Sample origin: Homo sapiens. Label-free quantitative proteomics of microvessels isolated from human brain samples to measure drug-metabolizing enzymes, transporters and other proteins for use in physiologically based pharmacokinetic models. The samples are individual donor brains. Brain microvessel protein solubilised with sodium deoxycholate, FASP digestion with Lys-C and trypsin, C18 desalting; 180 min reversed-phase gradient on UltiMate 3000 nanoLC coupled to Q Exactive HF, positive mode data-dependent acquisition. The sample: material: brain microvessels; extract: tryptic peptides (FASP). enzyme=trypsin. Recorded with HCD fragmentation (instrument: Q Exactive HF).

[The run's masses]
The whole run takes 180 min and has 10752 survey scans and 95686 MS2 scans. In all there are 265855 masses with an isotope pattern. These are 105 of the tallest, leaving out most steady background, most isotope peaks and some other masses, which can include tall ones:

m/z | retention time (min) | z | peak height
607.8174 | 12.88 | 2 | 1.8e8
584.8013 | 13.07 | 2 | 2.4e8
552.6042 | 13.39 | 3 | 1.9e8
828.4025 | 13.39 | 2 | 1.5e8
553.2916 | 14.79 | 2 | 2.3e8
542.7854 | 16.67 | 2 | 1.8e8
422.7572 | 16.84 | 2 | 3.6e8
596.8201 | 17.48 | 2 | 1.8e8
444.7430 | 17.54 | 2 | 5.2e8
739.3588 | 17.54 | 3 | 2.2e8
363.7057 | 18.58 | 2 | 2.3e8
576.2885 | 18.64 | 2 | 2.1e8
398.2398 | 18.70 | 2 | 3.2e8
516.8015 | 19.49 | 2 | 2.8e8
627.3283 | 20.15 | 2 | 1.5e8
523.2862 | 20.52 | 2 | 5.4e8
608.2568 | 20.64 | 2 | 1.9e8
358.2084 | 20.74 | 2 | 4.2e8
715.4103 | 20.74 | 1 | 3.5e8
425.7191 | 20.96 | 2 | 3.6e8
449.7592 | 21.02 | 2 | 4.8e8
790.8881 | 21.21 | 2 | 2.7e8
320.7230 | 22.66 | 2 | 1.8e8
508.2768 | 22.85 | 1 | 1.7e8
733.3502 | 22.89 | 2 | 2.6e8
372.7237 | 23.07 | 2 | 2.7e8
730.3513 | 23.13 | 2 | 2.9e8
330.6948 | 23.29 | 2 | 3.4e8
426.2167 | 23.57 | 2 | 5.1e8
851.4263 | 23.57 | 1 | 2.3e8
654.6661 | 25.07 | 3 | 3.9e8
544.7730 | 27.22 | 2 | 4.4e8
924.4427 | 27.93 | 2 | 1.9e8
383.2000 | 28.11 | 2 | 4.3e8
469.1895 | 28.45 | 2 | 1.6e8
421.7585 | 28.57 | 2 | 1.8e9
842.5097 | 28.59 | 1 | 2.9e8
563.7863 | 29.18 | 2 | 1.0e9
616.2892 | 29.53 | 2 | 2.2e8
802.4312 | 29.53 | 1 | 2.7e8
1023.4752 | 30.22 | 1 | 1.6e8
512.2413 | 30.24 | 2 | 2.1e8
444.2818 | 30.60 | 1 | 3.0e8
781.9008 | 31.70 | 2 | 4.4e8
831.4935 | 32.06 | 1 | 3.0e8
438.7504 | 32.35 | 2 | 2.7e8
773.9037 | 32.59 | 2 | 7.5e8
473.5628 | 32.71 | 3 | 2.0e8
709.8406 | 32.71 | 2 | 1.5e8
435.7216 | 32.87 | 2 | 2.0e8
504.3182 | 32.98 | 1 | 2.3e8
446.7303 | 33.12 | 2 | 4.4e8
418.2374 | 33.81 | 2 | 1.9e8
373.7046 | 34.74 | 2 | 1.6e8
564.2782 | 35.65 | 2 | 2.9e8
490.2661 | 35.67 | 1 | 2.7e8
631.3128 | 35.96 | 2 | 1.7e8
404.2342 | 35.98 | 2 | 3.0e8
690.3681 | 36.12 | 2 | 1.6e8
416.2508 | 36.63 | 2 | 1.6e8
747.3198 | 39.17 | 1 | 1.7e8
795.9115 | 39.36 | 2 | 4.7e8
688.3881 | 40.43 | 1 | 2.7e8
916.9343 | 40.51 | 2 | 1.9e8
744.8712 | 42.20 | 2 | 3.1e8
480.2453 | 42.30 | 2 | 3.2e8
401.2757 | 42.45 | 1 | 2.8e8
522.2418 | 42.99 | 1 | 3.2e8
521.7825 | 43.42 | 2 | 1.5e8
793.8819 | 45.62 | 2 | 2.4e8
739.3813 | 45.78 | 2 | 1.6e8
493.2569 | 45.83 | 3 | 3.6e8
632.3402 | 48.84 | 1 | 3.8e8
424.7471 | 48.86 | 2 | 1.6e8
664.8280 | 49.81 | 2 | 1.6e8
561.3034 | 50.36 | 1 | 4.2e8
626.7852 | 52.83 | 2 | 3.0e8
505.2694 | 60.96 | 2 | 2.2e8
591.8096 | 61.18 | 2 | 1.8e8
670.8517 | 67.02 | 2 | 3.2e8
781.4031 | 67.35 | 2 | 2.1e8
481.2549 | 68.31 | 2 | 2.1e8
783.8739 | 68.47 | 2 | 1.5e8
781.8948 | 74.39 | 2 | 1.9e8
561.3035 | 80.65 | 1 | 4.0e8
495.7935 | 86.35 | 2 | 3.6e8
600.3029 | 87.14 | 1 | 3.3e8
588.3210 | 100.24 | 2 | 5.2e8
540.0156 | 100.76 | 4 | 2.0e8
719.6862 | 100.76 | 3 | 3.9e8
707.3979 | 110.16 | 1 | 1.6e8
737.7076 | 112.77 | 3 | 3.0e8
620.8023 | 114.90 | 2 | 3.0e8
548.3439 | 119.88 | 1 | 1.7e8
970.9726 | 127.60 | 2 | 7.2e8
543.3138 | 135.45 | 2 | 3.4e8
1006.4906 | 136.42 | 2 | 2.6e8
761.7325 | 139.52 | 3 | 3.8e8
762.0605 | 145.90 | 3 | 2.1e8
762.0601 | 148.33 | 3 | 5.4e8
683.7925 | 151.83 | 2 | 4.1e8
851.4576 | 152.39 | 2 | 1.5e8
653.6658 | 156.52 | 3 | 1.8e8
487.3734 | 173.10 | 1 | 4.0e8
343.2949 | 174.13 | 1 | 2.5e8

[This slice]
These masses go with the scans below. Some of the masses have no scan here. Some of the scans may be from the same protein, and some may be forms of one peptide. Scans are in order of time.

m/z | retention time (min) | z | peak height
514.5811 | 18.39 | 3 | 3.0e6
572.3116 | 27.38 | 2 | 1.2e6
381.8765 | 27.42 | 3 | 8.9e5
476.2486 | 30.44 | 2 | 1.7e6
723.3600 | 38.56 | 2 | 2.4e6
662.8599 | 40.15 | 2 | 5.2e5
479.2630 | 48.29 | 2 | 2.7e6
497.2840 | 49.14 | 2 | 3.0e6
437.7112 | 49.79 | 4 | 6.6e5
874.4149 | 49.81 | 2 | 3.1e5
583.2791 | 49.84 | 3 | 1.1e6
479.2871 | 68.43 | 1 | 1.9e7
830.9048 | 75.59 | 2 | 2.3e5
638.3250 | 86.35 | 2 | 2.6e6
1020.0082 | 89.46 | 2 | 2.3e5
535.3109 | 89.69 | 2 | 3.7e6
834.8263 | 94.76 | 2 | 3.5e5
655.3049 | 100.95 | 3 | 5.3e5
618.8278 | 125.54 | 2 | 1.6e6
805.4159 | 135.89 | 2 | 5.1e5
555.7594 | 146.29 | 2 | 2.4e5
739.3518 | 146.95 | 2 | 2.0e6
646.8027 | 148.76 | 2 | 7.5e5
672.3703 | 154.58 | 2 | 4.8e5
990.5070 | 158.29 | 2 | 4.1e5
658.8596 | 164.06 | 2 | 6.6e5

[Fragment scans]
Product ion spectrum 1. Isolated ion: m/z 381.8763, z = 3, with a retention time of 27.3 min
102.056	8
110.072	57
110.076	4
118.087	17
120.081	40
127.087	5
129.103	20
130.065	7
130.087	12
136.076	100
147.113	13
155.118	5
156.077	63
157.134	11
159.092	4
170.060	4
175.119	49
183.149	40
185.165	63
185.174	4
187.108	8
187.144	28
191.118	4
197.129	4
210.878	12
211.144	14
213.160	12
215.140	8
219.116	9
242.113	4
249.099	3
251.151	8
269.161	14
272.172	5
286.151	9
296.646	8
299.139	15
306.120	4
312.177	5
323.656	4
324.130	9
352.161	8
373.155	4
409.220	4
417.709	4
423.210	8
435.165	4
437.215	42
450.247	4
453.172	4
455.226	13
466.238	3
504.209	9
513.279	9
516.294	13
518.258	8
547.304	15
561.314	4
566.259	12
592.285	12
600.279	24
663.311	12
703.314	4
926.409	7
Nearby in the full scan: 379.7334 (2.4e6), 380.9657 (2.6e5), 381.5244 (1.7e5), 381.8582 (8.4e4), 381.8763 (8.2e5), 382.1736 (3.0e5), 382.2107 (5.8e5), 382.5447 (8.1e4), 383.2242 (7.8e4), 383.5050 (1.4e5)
Labelled peaks: {"y1 +H": 156.08, "y2 +I": 269.16, "y4 +GE": 455.23, "y5 +H": 592.29, "y5++": 296.65, "y7++ +LE": 417.71, "y8++ +P": 466.24, "b2 +LV": 213.16, "y2-H2O": 251.15, "y4-H2O": 437.22, "y6-H2O": 703.31, "y6-H2O++": 352.16, "a2": 185.17, "EHG-H2O internal": 306.12, "EHG internal": 324.13, "EHGE internal": 453.17, "PLEHGE internal": 663.31, "E immonium": 102.06, "H immonium": 110.07}
Possible peptides:
1. LVPLEHGEIH, probability 0.99
From: Laminin subunit alpha-1 (LAMA1, P25391)

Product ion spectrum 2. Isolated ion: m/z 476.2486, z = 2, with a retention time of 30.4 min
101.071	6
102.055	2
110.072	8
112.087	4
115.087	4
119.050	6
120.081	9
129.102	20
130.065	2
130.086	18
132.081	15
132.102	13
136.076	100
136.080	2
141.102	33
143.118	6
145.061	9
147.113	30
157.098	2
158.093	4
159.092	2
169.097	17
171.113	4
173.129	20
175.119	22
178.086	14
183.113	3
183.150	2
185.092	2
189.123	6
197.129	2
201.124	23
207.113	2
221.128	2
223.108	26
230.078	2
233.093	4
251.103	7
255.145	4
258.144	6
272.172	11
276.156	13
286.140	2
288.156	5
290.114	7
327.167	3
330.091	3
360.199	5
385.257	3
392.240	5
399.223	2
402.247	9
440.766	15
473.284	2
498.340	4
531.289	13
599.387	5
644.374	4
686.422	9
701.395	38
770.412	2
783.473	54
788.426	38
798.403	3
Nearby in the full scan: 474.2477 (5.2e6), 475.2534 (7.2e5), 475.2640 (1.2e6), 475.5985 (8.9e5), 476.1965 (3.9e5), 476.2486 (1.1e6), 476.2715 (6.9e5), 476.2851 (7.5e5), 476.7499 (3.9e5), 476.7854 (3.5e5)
Labelled peaks: {"y1 +R": 175.12, "y3 +NI": 402.25, "y4 +E": 531.29, "y5 +L": 644.37, "y6 +G": 701.40, "y7 +S": 788.43, "b2 +YS": 251.10, "y1-NH3": 158.09, "y7-H2O": 770.41, "b2-H2O": 233.09, "b3-H2O": 290.11, "a2": 223.11, "SGL internal": 258.14, "E immonium": 102.06, "R-NH3 immonium": 112.09, "Y immonium": 136.08}
Possible peptides:
1. YSGLENIR, probability 0.99
From: Laminin subunit alpha-1 (LAMA1, P25391)

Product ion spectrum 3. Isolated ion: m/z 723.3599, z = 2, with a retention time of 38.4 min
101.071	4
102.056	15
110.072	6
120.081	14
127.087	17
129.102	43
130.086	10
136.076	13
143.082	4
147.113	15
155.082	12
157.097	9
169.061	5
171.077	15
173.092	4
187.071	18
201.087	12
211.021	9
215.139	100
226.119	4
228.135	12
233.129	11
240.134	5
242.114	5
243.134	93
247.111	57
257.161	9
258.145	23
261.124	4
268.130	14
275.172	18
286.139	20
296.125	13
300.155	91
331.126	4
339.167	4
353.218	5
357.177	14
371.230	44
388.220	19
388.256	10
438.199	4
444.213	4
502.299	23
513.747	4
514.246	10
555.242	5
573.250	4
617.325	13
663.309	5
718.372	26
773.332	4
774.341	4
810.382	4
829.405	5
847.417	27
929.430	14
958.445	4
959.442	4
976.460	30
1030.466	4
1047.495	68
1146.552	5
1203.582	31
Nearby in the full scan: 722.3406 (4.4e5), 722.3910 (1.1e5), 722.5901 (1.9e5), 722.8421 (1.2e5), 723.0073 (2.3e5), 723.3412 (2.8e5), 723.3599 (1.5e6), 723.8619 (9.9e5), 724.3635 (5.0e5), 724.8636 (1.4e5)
Labelled peaks: {"y1 +K": 147.11, "y2 +Q": 275.17, "y3 +L": 388.26, "y4 +N": 502.30, "y5 +D": 617.33, "y6 +T": 718.37, "y7 +E": 847.42, "y8 +E": 976.46, "y9 +A": 1047.50, "y11 +GV": 1203.58, "b2 +LE": 243.13, "b3 +G": 300.16, "y1-H2O": 129.10, "y1-NH3": 130.09, "y2-H2O": 257.16, "y2-NH3": 258.15, "y3-NH3": 371.23, "y8-H2O": 958.45, "y9-NH3": 1030.47, "a2": 215.14, "GV internal": 157.10, "EG-H2O internal": 169.06, "AE-CO internal": 173.09, "EG internal": 187.07, "AE internal": 201.09, "NL internal": 228.14, "EGV-H2O internal": 268.13, "EGV internal": 286.14, "TDN internal": 331.13, "EGVA internal": 357.18, "TDNL internal": 444.21, "Q immonium": 101.07, "E immonium": 102.06, "y8-H2O M+1": 959.44}
Possible peptides:
1. LEGVAEETDNLQK, probability 0.99
From: Laminin subunit alpha-1 (LAMA1, P25391)

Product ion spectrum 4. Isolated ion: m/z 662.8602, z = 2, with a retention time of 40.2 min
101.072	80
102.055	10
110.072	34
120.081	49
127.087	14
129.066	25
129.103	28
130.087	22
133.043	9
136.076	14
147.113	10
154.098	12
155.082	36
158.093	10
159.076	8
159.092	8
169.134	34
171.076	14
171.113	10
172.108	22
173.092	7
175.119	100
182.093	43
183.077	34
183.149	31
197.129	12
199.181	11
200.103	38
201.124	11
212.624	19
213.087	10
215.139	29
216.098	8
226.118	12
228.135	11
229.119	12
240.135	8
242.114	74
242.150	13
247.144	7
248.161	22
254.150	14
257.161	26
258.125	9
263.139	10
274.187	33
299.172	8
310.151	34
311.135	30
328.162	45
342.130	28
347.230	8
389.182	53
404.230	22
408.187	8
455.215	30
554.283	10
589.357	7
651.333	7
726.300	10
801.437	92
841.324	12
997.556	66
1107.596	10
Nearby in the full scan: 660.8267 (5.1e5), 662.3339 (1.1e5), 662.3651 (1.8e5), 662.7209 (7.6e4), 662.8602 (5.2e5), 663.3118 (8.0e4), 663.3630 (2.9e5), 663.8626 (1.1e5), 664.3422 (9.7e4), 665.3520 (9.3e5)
Labelled peaks: {"y1 +K": 147.11, "y2 +T": 248.16, "y3 +V": 347.23, "y5 +EL": 589.36, "y7 +PD": 801.44, "y9 +PV": 997.56, "b2 +QA": 200.10, "b3 +Q": 328.16, "y1-H2O": 129.10, "y1-NH3": 130.09, "y10-H2O": 1107.60, "b2-H2O": 182.09, "b2-NH3": 183.08, "b3-H2O": 310.15, "b3-NH3": 311.14, "b4-NH3": 408.19, "a1": 101.07, "a2": 172.11, "PDE internal": 342.13, "PDEL internal": 455.22, "PDELV internal": 554.28, "PVPDEL internal": 651.33, "E immonium": 102.06}
Possible peptides:
1. QAQPVPDELVTK, probability 0.99
From: Ankyrin-1 (ANK1, P16157)

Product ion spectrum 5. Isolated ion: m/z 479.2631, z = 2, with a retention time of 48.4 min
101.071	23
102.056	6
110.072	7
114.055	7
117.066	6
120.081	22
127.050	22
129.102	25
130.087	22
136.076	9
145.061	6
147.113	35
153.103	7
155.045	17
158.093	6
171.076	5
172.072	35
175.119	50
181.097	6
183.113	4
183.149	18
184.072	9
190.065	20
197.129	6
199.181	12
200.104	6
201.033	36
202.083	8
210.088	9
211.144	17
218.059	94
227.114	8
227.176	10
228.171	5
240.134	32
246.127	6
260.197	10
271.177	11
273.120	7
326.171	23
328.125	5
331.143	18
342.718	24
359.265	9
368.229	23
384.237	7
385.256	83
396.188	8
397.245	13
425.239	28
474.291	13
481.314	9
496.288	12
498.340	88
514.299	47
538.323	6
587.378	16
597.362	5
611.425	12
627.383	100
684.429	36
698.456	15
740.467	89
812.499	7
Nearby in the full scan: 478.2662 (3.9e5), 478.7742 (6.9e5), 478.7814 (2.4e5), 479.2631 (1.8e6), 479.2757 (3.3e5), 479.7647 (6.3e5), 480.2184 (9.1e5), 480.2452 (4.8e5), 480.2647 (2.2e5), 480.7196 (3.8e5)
Labelled peaks: {"y1 +R": 175.12, "y3 +PI": 385.26, "y4 +E": 514.30, "y5 +L": 627.38, "y6 +L": 740.47, "b2 +GC[Carbamidomethyl]": 218.06, "b3 +L": 331.14, "y1-NH3": 158.09, "y2-NH3": 271.18, "y3-NH3": 368.23, "y4-H2O": 496.29, "a2": 190.07, "PI-CO internal": 183.15, "LL-CO internal": 199.18, "PI internal": 211.14, "LL internal": 227.18, "E immonium": 102.06}
Possible peptides:
1. GC[Carbamidomethyl]LLEPIR, probability 0.99
From: Laminin subunit alpha-1 (LAMA1, P25391)
Looks chimeric with: GSNSLPLLR (2+, m/z 478.78): b2 145.06, y4 498.34, y5 611.43, y6 698.46, y7 812.50

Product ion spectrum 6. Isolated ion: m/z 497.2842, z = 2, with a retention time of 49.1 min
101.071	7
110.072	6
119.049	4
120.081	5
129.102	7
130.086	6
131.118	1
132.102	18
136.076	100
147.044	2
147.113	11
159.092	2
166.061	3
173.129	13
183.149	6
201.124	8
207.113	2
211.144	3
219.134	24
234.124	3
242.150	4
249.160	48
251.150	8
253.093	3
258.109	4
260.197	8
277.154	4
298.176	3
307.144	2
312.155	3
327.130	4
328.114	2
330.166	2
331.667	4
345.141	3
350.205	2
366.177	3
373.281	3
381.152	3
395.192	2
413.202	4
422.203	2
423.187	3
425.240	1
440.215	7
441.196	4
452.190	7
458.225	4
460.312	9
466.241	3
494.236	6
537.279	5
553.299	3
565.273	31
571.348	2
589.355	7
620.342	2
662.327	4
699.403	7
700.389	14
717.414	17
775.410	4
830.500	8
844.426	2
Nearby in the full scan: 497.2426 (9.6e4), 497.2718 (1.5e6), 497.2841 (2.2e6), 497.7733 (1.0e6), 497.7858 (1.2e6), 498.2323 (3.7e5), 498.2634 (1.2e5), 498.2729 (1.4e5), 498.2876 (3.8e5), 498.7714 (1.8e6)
Labelled peaks: {"y1 +K": 147.11, "y2 +L": 260.20, "y3 +L": 373.28, "y4 +S": 460.31, "y5 +E": 589.36, "y6 +Q": 717.41, "y7 +L": 830.50, "b2 +YL": 277.15, "y1-H2O": 129.10, "y1-NH3": 130.09, "y5-H2O": 571.35, "y6-H2O": 699.40, "y6-NH3": 700.39, "y6-H2O++": 350.21, "a2": 249.16, "SL-CO internal": 173.13, "SL internal": 201.12, "LQ internal": 242.15, "QE internal": 258.11, "ESL-H2O internal": 312.16, "QES-H2O internal": 327.13, "ESL internal": 330.17, "QES internal": 345.14, "LQES internal": 458.23, "Q immonium": 101.07, "Y immonium": 136.08}
Possible peptides:
1. YLQESLLK, probability 0.99
From: Laminin subunit alpha-1 (LAMA1, P25391)

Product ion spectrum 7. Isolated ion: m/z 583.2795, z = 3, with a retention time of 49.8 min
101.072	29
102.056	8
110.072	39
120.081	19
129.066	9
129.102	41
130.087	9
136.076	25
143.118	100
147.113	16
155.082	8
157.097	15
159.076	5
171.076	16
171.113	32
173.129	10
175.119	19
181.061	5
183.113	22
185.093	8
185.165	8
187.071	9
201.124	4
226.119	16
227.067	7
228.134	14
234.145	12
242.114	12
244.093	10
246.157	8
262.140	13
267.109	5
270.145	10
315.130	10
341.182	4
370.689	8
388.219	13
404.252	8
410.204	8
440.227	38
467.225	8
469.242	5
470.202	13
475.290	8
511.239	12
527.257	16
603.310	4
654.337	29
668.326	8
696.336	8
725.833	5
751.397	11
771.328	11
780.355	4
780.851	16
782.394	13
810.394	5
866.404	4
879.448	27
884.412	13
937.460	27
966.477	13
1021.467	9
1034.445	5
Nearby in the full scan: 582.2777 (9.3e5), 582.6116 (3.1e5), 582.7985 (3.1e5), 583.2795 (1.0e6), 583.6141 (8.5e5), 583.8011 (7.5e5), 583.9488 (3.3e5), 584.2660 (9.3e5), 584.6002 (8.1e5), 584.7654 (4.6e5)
Labelled peaks: {"y1 +K": 147.11, "y2 +D": 262.14, "y4 +HQ": 527.26, "y6 +ED": 771.33, "y7 +L": 884.41, "y8 +H": 1021.47, "y8++": 511.24, "b2 +AV": 171.11, "y1-H2O": 129.10, "y1-NH3": 130.09, "y7-H2O": 866.40, "y13-H2O++": 780.36, "y13-NH3++": 780.85, "b5-H2O": 467.23, "a2": 143.12, "QDA internal": 315.13, "Q immonium": 101.07, "E immonium": 102.06, "H immonium": 110.07}
Possible peptides:
1. AVQDALEHLEDHQDK, probability 0.99
From: Laminin subunit alpha-1 (LAMA1, P25391)

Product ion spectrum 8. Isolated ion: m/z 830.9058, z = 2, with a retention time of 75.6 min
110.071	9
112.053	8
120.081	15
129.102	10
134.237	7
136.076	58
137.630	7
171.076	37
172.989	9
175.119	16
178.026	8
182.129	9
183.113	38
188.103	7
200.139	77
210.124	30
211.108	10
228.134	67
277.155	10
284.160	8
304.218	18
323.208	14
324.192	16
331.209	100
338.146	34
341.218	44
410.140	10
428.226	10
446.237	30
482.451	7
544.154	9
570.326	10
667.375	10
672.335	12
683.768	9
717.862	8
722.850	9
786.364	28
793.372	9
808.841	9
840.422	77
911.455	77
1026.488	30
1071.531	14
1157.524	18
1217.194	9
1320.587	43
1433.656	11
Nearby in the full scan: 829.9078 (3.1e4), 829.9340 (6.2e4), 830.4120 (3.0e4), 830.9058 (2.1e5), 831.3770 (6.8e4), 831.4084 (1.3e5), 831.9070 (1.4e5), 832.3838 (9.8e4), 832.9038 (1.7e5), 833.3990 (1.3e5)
Labelled peaks: {"y1 +R": 175.12, "y3 +GV": 331.21, "y4 +N[Deamidated]": 446.24, "y6 +PE": 672.34, "y8 +PA": 840.42, "y9 +A": 911.46, "y10 +D": 1026.49, "y11 +M": 1157.52, "y12 +Y": 1320.59, "b2 +QV": 228.13, "b3 +I": 341.22, "y4-H2O": 428.23, "b2-H2O": 210.12, "b2-NH3": 211.11, "b3-H2O": 323.21, "b3-NH3": 324.19, "a2": 200.14, "IY internal": 277.16, "YMD internal": 410.14, "Y immonium": 136.08}
Possible peptides:
1. QVIYMDAPAPEN[Deamidated]GVR, probability 0.99
From: Laminin subunit alpha-1 (LAMA1, P25391)

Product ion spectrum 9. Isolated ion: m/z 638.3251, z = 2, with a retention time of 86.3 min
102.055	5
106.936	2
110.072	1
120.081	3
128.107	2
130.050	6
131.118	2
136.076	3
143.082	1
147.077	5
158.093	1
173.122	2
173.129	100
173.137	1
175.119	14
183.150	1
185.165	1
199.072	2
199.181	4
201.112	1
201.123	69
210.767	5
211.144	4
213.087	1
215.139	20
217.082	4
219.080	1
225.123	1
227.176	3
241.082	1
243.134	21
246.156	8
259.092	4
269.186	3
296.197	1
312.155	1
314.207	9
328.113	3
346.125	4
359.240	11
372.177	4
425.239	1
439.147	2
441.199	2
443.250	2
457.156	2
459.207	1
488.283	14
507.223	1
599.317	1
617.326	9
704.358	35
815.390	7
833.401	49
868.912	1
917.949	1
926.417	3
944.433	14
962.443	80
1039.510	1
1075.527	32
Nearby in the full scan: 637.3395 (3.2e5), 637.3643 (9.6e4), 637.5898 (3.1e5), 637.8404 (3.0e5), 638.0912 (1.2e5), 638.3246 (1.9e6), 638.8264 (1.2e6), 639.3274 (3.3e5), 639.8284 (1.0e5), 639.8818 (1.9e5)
Labelled peaks: {"y1 +R": 175.12, "y2 +A": 246.16, "y3 +L": 359.24, "y4 +E": 488.28, "y5 +E": 617.33, "y6 +S": 704.36, "y7 +E": 833.40, "y8 +E": 962.44, "y9 +I": 1075.53, "b2 +SL": 201.12, "b3 +I": 314.21, "b4 +E": 443.25, "y1-NH3": 158.09, "y5-H2O": 599.32, "y7-H2O": 815.39, "y8-H2O": 944.43, "b3-H2O": 296.20, "b4-H2O": 425.24, "a2": 173.13, "ES-H2O internal": 199.07, "LI-CO internal": 199.18, "IE-CO internal": 215.14, "ES internal": 217.08, "IE-H2O internal": 225.12, "LI internal": 227.18, "EE-H2O internal": 241.08, "IE internal": 243.13, "EE internal": 259.09, "EES-H2O internal": 328.11, "EES internal": 346.13, "IEE internal": 372.18, "IEES internal": 459.21, "E immonium": 102.06}
Possible peptides:
1. SLIEESEELAR, probability 0.99
From: Laminin subunit alpha-1 (LAMA1, P25391)

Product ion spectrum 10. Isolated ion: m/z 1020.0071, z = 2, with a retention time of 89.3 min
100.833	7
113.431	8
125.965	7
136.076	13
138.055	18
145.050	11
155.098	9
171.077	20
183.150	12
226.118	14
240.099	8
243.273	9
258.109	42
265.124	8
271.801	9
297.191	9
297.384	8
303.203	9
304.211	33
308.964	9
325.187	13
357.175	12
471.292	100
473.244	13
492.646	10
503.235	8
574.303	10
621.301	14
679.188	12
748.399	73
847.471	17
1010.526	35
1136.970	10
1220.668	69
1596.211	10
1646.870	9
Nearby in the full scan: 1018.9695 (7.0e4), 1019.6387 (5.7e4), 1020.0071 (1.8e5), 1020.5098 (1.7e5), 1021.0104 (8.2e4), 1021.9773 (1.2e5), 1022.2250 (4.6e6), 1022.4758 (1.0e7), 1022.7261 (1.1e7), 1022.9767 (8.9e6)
Labelled peaks: {"y3 +GVK": 303.20, "y5 +PA": 471.29, "y8 +GGY": 748.40, "y9 +V": 847.47, "y10 +Y": 1010.53, "y12 +PI": 1220.67, "b2-H2O": 171.08, "b3-H2O": 258.11, "b4-H2O": 357.18, "PAG internal": 226.12, "NPI internal": 325.19, "Y immonium": 136.08}
Possible peptides:
1. STSVDTNNPIYVGGYPAGVK, probability 0.90
From: Laminin subunit alpha-1 (LAMA1, P25391)

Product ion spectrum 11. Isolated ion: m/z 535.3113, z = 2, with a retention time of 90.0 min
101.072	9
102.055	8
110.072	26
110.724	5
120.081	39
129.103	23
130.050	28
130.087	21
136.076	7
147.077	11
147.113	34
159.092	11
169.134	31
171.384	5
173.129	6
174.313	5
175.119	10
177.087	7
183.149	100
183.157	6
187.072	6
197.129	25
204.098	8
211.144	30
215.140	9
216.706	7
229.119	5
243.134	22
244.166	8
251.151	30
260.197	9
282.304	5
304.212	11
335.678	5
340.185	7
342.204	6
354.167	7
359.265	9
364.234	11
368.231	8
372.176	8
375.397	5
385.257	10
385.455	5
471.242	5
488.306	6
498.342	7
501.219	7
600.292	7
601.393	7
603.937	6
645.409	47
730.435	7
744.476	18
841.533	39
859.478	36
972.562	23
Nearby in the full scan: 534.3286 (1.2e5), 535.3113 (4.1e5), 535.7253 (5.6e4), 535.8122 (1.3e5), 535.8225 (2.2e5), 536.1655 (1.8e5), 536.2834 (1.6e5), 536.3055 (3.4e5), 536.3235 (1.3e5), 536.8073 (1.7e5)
Labelled peaks: {"y1 +K": 147.11, "y2 +L": 260.20, "y3 +V": 359.27, "y4 +E": 488.31, "y5 +L": 601.39, "y6 +E": 730.44, "y7 +E": 859.48, "y8 +L": 972.56, "b2 +PL": 211.14, "b3 +E": 340.19, "y1-H2O": 129.10, "y1-NH3": 130.09, "a2": 183.15, "LEV internal": 342.20, "LEE-H2O internal": 354.17, "LEE internal": 372.18, "ELEV internal": 471.24, "EELE internal": 501.22, "E immonium": 102.06}
Possible peptides:
1. PLEELEVLK, probability 0.99
From: Laminin subunit alpha-1 (LAMA1, P25391)

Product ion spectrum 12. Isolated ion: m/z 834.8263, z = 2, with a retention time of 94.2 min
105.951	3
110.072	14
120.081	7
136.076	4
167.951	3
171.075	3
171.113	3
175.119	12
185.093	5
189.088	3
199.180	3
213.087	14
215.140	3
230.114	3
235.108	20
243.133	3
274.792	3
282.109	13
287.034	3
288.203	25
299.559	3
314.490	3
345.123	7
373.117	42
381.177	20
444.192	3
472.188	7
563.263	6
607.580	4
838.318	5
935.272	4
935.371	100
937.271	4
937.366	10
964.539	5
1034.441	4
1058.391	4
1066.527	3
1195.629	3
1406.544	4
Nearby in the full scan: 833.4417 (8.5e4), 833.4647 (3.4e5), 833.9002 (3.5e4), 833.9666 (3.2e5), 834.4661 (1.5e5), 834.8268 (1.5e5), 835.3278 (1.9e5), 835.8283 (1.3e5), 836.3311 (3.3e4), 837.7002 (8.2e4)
Labelled peaks: {"y1 +R": 175.12, "y2 +L": 288.20, "y4 +C[Carbamidomethyl]D": 563.26, "y6 +C[Carbamidomethyl]D": 838.32, "y7 +P": 935.37, "y8 +V": 1034.44, "y11 +PDC[Carbamidomethyl]": 1406.54, "a2": 235.11, "PD-CO internal": 185.09, "PD internal": 213.09, "PDC[Carbamidomethyl] internal": 373.12, "PDC[Carbamidomethyl]V internal": 472.19, "F immonium": 120.08}
Possible peptides:
1. DFPDC[Carbamidomethyl]VPC[Carbamidomethyl]DC[Carbamidomethyl]DLR, probability 0.99
From: Laminin subunit alpha-1 (LAMA1, P25391)

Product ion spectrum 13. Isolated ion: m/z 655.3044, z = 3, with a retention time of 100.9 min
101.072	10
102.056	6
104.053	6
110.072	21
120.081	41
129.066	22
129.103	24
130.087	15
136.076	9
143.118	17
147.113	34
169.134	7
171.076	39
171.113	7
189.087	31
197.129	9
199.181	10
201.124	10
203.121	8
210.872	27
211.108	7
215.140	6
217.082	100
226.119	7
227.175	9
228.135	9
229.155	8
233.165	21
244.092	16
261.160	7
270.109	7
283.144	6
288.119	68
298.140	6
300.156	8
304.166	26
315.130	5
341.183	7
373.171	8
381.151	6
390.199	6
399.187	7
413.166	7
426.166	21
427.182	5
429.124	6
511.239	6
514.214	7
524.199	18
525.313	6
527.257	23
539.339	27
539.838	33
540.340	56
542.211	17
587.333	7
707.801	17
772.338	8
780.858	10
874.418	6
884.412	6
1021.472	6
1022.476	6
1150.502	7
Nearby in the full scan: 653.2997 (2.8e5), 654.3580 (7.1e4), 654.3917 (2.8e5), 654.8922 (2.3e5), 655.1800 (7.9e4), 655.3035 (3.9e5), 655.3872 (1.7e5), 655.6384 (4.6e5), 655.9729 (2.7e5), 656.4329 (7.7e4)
Relative to scan 7, the neutral mass is about 216.07 Da heavier. Shared peaks include scan 7's y1, y4, y7, y8 and y8++.
Labelled peaks: {"y1 +K": 147.11, "y3 +QD": 390.20, "y4 +H": 527.26, "y7 +LED": 884.41, "y8 +H": 1021.47, "y8++": 511.24, "y15++": 874.42, "b2 +TD": 217.08, "b3 +A": 288.12, "y1-H2O": 129.10, "y1-NH3": 130.09, "y3-NH3": 373.17, "y13-NH3++": 780.86, "b3-H2O": 270.11, "a2": 189.09, "DAL internal": 300.16, "QDA internal": 315.13, "DHQ internal": 381.15, "Q immonium": 101.07, "E immonium": 102.06, "H immonium": 110.07, "y8 M+1": 1022.48}
Possible peptides:
1. TDAVQDALEHLEDHQDK, probability 0.99
From: Laminin subunit alpha-1 (LAMA1, P25391)

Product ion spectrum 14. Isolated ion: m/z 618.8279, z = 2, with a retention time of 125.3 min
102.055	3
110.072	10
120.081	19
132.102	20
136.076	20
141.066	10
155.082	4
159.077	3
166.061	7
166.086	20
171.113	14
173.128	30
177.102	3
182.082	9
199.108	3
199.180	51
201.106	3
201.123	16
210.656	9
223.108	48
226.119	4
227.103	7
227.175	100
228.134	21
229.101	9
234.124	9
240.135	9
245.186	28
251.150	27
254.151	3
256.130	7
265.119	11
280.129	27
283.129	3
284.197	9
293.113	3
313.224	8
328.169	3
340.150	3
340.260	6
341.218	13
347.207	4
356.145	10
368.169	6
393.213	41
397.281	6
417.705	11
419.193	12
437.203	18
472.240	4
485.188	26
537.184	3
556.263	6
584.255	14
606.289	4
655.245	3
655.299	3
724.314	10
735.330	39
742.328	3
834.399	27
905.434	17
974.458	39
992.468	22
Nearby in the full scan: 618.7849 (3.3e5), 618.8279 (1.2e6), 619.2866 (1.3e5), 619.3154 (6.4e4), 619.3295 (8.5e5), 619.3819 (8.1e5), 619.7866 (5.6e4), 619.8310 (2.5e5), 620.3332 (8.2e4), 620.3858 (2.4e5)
Labelled peaks: {"y1 +L": 132.10, "y2 +L": 245.19, "b2 +LH": 251.15, "b5 +PEE": 606.29, "b6 +E": 735.33, "b6++": 368.17, "b7 +V": 834.40, "b7++": 417.71, "b8 +A": 905.43, "b9 +S": 992.47, "y2-H2O": 227.18, "b9-H2O": 974.46, "PEE internal": 356.15, "PEEE internal": 485.19, "PEEEV internal": 584.26, "E immonium": 102.06, "H immonium": 110.07}
Possible peptides:
1. LHPEEEVASLL, probability 0.99
From: Laminin subunit alpha-1 (LAMA1, P25391)

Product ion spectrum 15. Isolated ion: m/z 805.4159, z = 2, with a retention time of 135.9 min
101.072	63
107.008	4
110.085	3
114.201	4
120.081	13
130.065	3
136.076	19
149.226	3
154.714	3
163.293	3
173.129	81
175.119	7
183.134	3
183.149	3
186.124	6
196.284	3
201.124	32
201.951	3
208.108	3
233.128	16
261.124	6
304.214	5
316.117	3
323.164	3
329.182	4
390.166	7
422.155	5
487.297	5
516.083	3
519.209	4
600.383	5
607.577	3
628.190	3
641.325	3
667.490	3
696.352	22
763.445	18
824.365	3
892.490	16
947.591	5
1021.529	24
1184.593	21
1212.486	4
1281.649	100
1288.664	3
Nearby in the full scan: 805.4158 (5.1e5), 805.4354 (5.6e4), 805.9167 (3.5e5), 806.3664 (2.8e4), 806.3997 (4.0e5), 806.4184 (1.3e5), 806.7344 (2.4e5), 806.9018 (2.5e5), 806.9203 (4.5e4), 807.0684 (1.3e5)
Labelled peaks: {"y1 +R": 175.12, "y4 +NVV": 487.30, "y5 +L": 600.38, "y6 +Y": 763.45, "y7 +E": 892.49, "y8 +E": 1021.53, "y9 +Y": 1184.59, "y10 +P": 1281.65, "y10++": 641.33, "b2 +SL": 201.12, "b3 +Q": 329.18, "y11-H2O++": 696.35, "a2": 173.13, "PY-CO internal": 233.13, "PY internal": 261.12, "PYE internal": 390.17, "YEE internal": 422.16, "PYEE internal": 519.21, "Q immonium": 101.07, "Y immonium": 136.08}
Possible peptides:
1. SLQPYEEYLNVVR, probability 0.99
From: Laminin subunit alpha-1 (LAMA1, P25391)

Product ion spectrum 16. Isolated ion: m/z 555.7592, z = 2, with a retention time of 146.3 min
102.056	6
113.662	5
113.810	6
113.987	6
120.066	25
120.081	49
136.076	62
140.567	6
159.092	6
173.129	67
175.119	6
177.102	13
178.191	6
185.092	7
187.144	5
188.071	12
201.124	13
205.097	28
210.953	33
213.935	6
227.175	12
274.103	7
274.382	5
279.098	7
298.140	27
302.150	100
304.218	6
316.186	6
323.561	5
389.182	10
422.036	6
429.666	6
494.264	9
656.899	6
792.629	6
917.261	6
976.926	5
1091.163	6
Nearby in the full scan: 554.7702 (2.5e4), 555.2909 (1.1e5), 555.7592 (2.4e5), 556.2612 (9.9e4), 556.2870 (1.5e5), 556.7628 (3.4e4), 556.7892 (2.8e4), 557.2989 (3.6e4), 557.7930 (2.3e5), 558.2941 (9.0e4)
Labelled peaks: {"y1 +W": 205.10, "y2 +P": 302.15, "y3 +S": 389.18, "b2 +SL": 201.12, "b3-H2O": 298.14, "a2": 173.13, "SP internal": 185.09, "DGT internal": 274.10, "F immonium": 120.08, "W immonium": 159.09}
Possible peptides:
1. SLDGTTFSPW, probability 0.70
From: Laminin subunit alpha-1 (LAMA1, P25391), if the peptide is right

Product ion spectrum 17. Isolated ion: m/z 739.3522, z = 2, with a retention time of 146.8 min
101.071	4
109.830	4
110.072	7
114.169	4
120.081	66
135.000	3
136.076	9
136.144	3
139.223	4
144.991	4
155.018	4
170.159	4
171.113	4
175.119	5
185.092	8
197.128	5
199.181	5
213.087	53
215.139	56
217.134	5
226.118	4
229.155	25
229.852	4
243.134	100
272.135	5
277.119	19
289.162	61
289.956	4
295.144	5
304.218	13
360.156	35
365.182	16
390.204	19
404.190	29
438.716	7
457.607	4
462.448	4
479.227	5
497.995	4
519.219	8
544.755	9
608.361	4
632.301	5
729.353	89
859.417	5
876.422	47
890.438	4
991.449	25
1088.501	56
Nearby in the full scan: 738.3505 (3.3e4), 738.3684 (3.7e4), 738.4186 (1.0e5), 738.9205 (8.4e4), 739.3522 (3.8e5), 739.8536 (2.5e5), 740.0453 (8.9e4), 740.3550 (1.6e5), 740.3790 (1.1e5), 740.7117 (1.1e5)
Labelled peaks: {"y1 +R": 175.12, "y2 +N": 289.16, "y3 +D": 404.19, "y4 +D": 519.22, "y5 +I": 632.30, "y6 +P": 729.35, "y6++": 365.18, "y7 +F": 876.42, "y7++": 438.72, "y8 +D": 991.45, "y9 +P": 1088.50, "y9++": 544.76, "b2 +LE": 243.13, "b3 +F": 390.20, "y2-NH3": 272.14, "a2": 215.14, "PD-CO internal": 185.09, "PD internal": 213.09, "EF internal": 277.12, "FPD internal": 360.16, "F immonium": 120.08}
Possible peptides:
1. LEFPDFPIDDNR, probability 0.99
From: Laminin subunit alpha-1 (LAMA1, P25391)

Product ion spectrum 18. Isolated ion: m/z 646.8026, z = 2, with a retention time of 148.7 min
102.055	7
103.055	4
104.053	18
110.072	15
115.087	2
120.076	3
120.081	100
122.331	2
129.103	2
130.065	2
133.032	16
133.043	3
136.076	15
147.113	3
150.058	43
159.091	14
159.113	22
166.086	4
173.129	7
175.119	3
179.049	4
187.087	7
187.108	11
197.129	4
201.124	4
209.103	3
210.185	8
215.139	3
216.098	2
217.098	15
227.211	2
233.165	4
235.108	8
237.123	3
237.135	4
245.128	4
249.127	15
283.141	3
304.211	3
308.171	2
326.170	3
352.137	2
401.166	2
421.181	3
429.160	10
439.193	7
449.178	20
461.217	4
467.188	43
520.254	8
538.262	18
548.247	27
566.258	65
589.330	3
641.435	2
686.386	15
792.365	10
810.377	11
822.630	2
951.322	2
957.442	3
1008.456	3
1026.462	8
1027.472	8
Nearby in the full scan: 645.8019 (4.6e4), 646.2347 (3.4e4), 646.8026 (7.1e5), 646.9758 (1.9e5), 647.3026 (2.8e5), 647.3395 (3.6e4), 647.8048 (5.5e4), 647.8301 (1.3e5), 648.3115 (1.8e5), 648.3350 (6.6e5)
Labelled peaks: {"y1 +M": 150.06, "y2 +V": 249.13, "b4": 467.19, "b5 +V": 566.26, "b7 +PF": 810.38, "b8 +F": 957.44, "b4-H2O": 449.18, "b5-H2O": 548.25, "b7-H2O": 792.37, "b9-H2O": 1026.46, "a1": 102.06, "a4": 439.19, "a5": 538.26, "SV-CO internal": 159.11, "SV internal": 187.11, "VP internal": 197.13, "AH internal": 209.10, "FS-H2O internal": 217.10, "FS internal": 235.11, "HV internal": 237.14, "PF internal": 245.13, "AHV internal": 308.17, "M immonium": 104.05, "H immonium": 110.07, "F immonium": 120.08, "b9-H2O M+1": 1027.47}
Possible peptides:
1. EEAHVPFFSVM, probability 0.99
From: Laminin subunit alpha-1 (LAMA1, P25391)

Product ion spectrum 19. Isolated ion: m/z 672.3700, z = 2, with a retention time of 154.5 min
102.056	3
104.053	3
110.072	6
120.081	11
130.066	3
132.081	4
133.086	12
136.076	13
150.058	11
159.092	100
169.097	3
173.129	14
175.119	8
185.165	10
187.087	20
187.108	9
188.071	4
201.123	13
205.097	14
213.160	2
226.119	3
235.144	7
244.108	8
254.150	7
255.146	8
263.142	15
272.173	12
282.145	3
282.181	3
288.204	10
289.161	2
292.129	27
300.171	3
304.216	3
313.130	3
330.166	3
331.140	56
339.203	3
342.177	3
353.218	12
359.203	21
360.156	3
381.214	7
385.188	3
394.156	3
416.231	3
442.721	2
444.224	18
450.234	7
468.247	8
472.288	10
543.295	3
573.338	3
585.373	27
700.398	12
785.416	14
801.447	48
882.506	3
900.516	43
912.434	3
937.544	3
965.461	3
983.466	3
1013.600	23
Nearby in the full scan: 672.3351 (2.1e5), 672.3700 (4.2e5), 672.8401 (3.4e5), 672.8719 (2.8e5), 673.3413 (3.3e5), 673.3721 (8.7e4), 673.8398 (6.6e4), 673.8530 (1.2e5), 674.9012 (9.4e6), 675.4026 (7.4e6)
Labelled peaks: {"y1 +R": 175.12, "y2 +P": 272.17, "y3 +S": 359.20, "y4 +I": 472.29, "y5 +L": 585.37, "y6 +D": 700.40, "y7 +T": 801.45, "y8 +V": 900.52, "y9 +L": 1013.60, "b3 +SGW": 331.14, "b4 +L": 444.22, "b5 +V": 543.30, "y2-NH3": 255.15, "y3-NH3": 342.18, "y8-H2O": 882.51, "b3-H2O": 313.13, "a4": 416.23, "VT-CO internal": 173.13, "LV-CO internal": 185.17, "VT internal": 201.12, "LV internal": 213.16, "GW internal": 244.11, "WL internal": 300.17, "TDL internal": 330.17, "W immonium": 159.09}
Possible peptides:
1. SGWLVTDLISPR, probability 0.99
From: Laminin subunit alpha-1 (LAMA1, P25391)

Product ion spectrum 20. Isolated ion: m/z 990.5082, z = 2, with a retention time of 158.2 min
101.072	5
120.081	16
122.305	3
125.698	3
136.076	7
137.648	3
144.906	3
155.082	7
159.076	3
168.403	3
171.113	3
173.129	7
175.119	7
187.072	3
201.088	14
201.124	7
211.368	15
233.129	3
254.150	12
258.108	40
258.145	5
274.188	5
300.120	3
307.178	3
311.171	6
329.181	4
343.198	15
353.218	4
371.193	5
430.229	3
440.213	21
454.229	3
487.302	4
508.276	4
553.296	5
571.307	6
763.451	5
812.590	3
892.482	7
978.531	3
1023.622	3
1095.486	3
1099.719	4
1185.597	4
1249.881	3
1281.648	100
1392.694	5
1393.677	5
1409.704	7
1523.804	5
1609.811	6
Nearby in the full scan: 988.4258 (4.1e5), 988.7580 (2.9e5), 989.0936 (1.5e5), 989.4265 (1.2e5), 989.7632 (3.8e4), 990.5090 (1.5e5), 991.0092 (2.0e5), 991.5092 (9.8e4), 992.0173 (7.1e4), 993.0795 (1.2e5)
Compared with scan 15, the neutral mass is about 370.18 Da heavier. The peaks in common include that scan's y1, y4, y6, y7 and y10. Shifted by that mass: that scan's b2 to 571.31 (b6 here).
Labelled peaks: {"y1 +R": 175.12, "y2 +V": 274.19, "y4 +NV": 487.30, "y6 +YL": 763.45, "y7 +E": 892.48, "y10 +PYE": 1281.65, "y11 +Q": 1409.70, "y13 +SL": 1609.81, "b2 +AE": 201.09, "b3 +G": 258.11, "b4 +L": 371.19, "b6 +SL": 571.31, "y11-NH3": 1392.69, "b5-H2O": 440.21, "b6-H2O": 553.30, "a4": 343.20, "EG-CO internal": 159.08, "GL internal": 171.11, "LS-CO internal": 173.13, "EG internal": 187.07, "LS internal": 201.12, "GLS internal": 258.15, "SLQ-H2O internal": 311.17, "SLQ internal": 329.18, "Q immonium": 101.07, "Y immonium": 136.08}
Possible peptides:
1. AEGLSLQPYEEYLNVVR, probability 0.99
From: Laminin subunit alpha-1 (LAMA1, P25391)

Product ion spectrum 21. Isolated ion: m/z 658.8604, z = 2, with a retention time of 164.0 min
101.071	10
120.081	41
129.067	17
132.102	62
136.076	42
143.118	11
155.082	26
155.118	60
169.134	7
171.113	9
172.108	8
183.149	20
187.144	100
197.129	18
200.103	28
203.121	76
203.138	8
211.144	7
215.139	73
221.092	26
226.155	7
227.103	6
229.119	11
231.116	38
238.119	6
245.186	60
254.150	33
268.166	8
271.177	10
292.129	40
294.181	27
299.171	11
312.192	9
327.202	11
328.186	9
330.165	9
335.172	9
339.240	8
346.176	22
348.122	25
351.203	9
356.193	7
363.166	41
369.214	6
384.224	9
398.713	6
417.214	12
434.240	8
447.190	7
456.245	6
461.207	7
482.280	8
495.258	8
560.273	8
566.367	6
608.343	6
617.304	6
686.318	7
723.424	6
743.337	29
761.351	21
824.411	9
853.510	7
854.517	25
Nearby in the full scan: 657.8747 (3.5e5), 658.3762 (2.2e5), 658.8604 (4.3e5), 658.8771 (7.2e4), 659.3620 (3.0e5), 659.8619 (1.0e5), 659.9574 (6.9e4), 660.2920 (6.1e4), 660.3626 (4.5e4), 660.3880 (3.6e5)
Labelled peaks: {"y1 +L": 132.10, "y2 +L": 245.19, "b2 +VM": 231.12, "b4 +TD": 447.19, "b5 +L": 560.27, "b8 +GSG": 761.35, "b7-H2O": 686.32, "b8-H2O": 743.34, "a2": 203.12, "GPI internal": 268.17, "PIT-H2O internal": 294.18, "PIT internal": 312.19, "TDL internal": 330.17, "MTD internal": 348.12, "GPIT internal": 369.21, "MTDL internal": 461.21}
Possible peptides:
1. VMTDLGSGPITLL, probability 0.99
From: Laminin subunit alpha-1 (LAMA1, P25391)

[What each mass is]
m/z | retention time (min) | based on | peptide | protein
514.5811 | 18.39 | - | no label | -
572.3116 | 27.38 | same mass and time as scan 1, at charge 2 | LVPLEHGEIH | LAMA1
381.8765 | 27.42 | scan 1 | LVPLEHGEIH | LAMA1
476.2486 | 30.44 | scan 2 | YSGLENIR | LAMA1
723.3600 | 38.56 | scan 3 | LEGVAEETDNLQK | LAMA1
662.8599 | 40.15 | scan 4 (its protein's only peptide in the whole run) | QAQPVPDELVTK | ANK1 (rests on one peptide)
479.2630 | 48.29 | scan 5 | GC[Carbamidomethyl]LLEPIR | LAMA1
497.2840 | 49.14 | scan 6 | YLQESLLK | LAMA1
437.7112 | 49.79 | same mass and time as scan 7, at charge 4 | AVQDALEHLEDHQDK | LAMA1
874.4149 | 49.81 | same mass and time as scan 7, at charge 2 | AVQDALEHLEDHQDK | LAMA1
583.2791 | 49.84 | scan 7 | AVQDALEHLEDHQDK | LAMA1
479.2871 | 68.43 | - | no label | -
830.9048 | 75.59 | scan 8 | QVIYMDAPAPEN[Deamidated]GVR | LAMA1
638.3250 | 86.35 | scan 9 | SLIEESEELAR | LAMA1
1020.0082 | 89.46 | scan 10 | STSVDTNNPIYVGGYPAGVK | LAMA1
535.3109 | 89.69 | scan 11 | PLEELEVLK | LAMA1
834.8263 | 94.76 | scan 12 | DFPDC[Carbamidomethyl]VPC[Carbamidomethyl]DC[Carbamidomethyl]DLR | LAMA1
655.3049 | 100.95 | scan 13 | TDAVQDALEHLEDHQDK | LAMA1
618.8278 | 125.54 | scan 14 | LHPEEEVASLL | LAMA1
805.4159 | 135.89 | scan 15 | SLQPYEEYLNVVR | LAMA1
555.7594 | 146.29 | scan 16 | SLDGTTFSPW (uncertain) | LAMA1, if the peptide is right
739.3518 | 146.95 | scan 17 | LEFPDFPIDDNR | LAMA1
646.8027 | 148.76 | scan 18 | EEAHVPFFSVM | LAMA1
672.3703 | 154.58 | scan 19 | SGWLVTDLISPR | LAMA1
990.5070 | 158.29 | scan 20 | AEGLSLQPYEEYLNVVR | LAMA1
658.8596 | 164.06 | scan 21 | VMTDLGSGPITLL | LAMA1

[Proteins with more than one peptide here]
- Scans 1, 2, 3, 5, 6, 7, 8, 9, 10, 11, 12, 13, 14, 15, 17, 18, 19, 20 and 21: 19 peptides of Laminin subunit alpha-1 (LAMA1, P25391). These scans cover residues 189-198, 526-537, 623-639, 1083-1095, 1268-1282, 1349-1359, 1600-1607, 1619-1631, 1739-1747, 1824-1840, 1886-1893, 1911-1921, 2189-2200, 2365-2377, 2480-2487, 2538-2548 and 3007-3026 of its 3075 residues. Scan 16 may belong here too.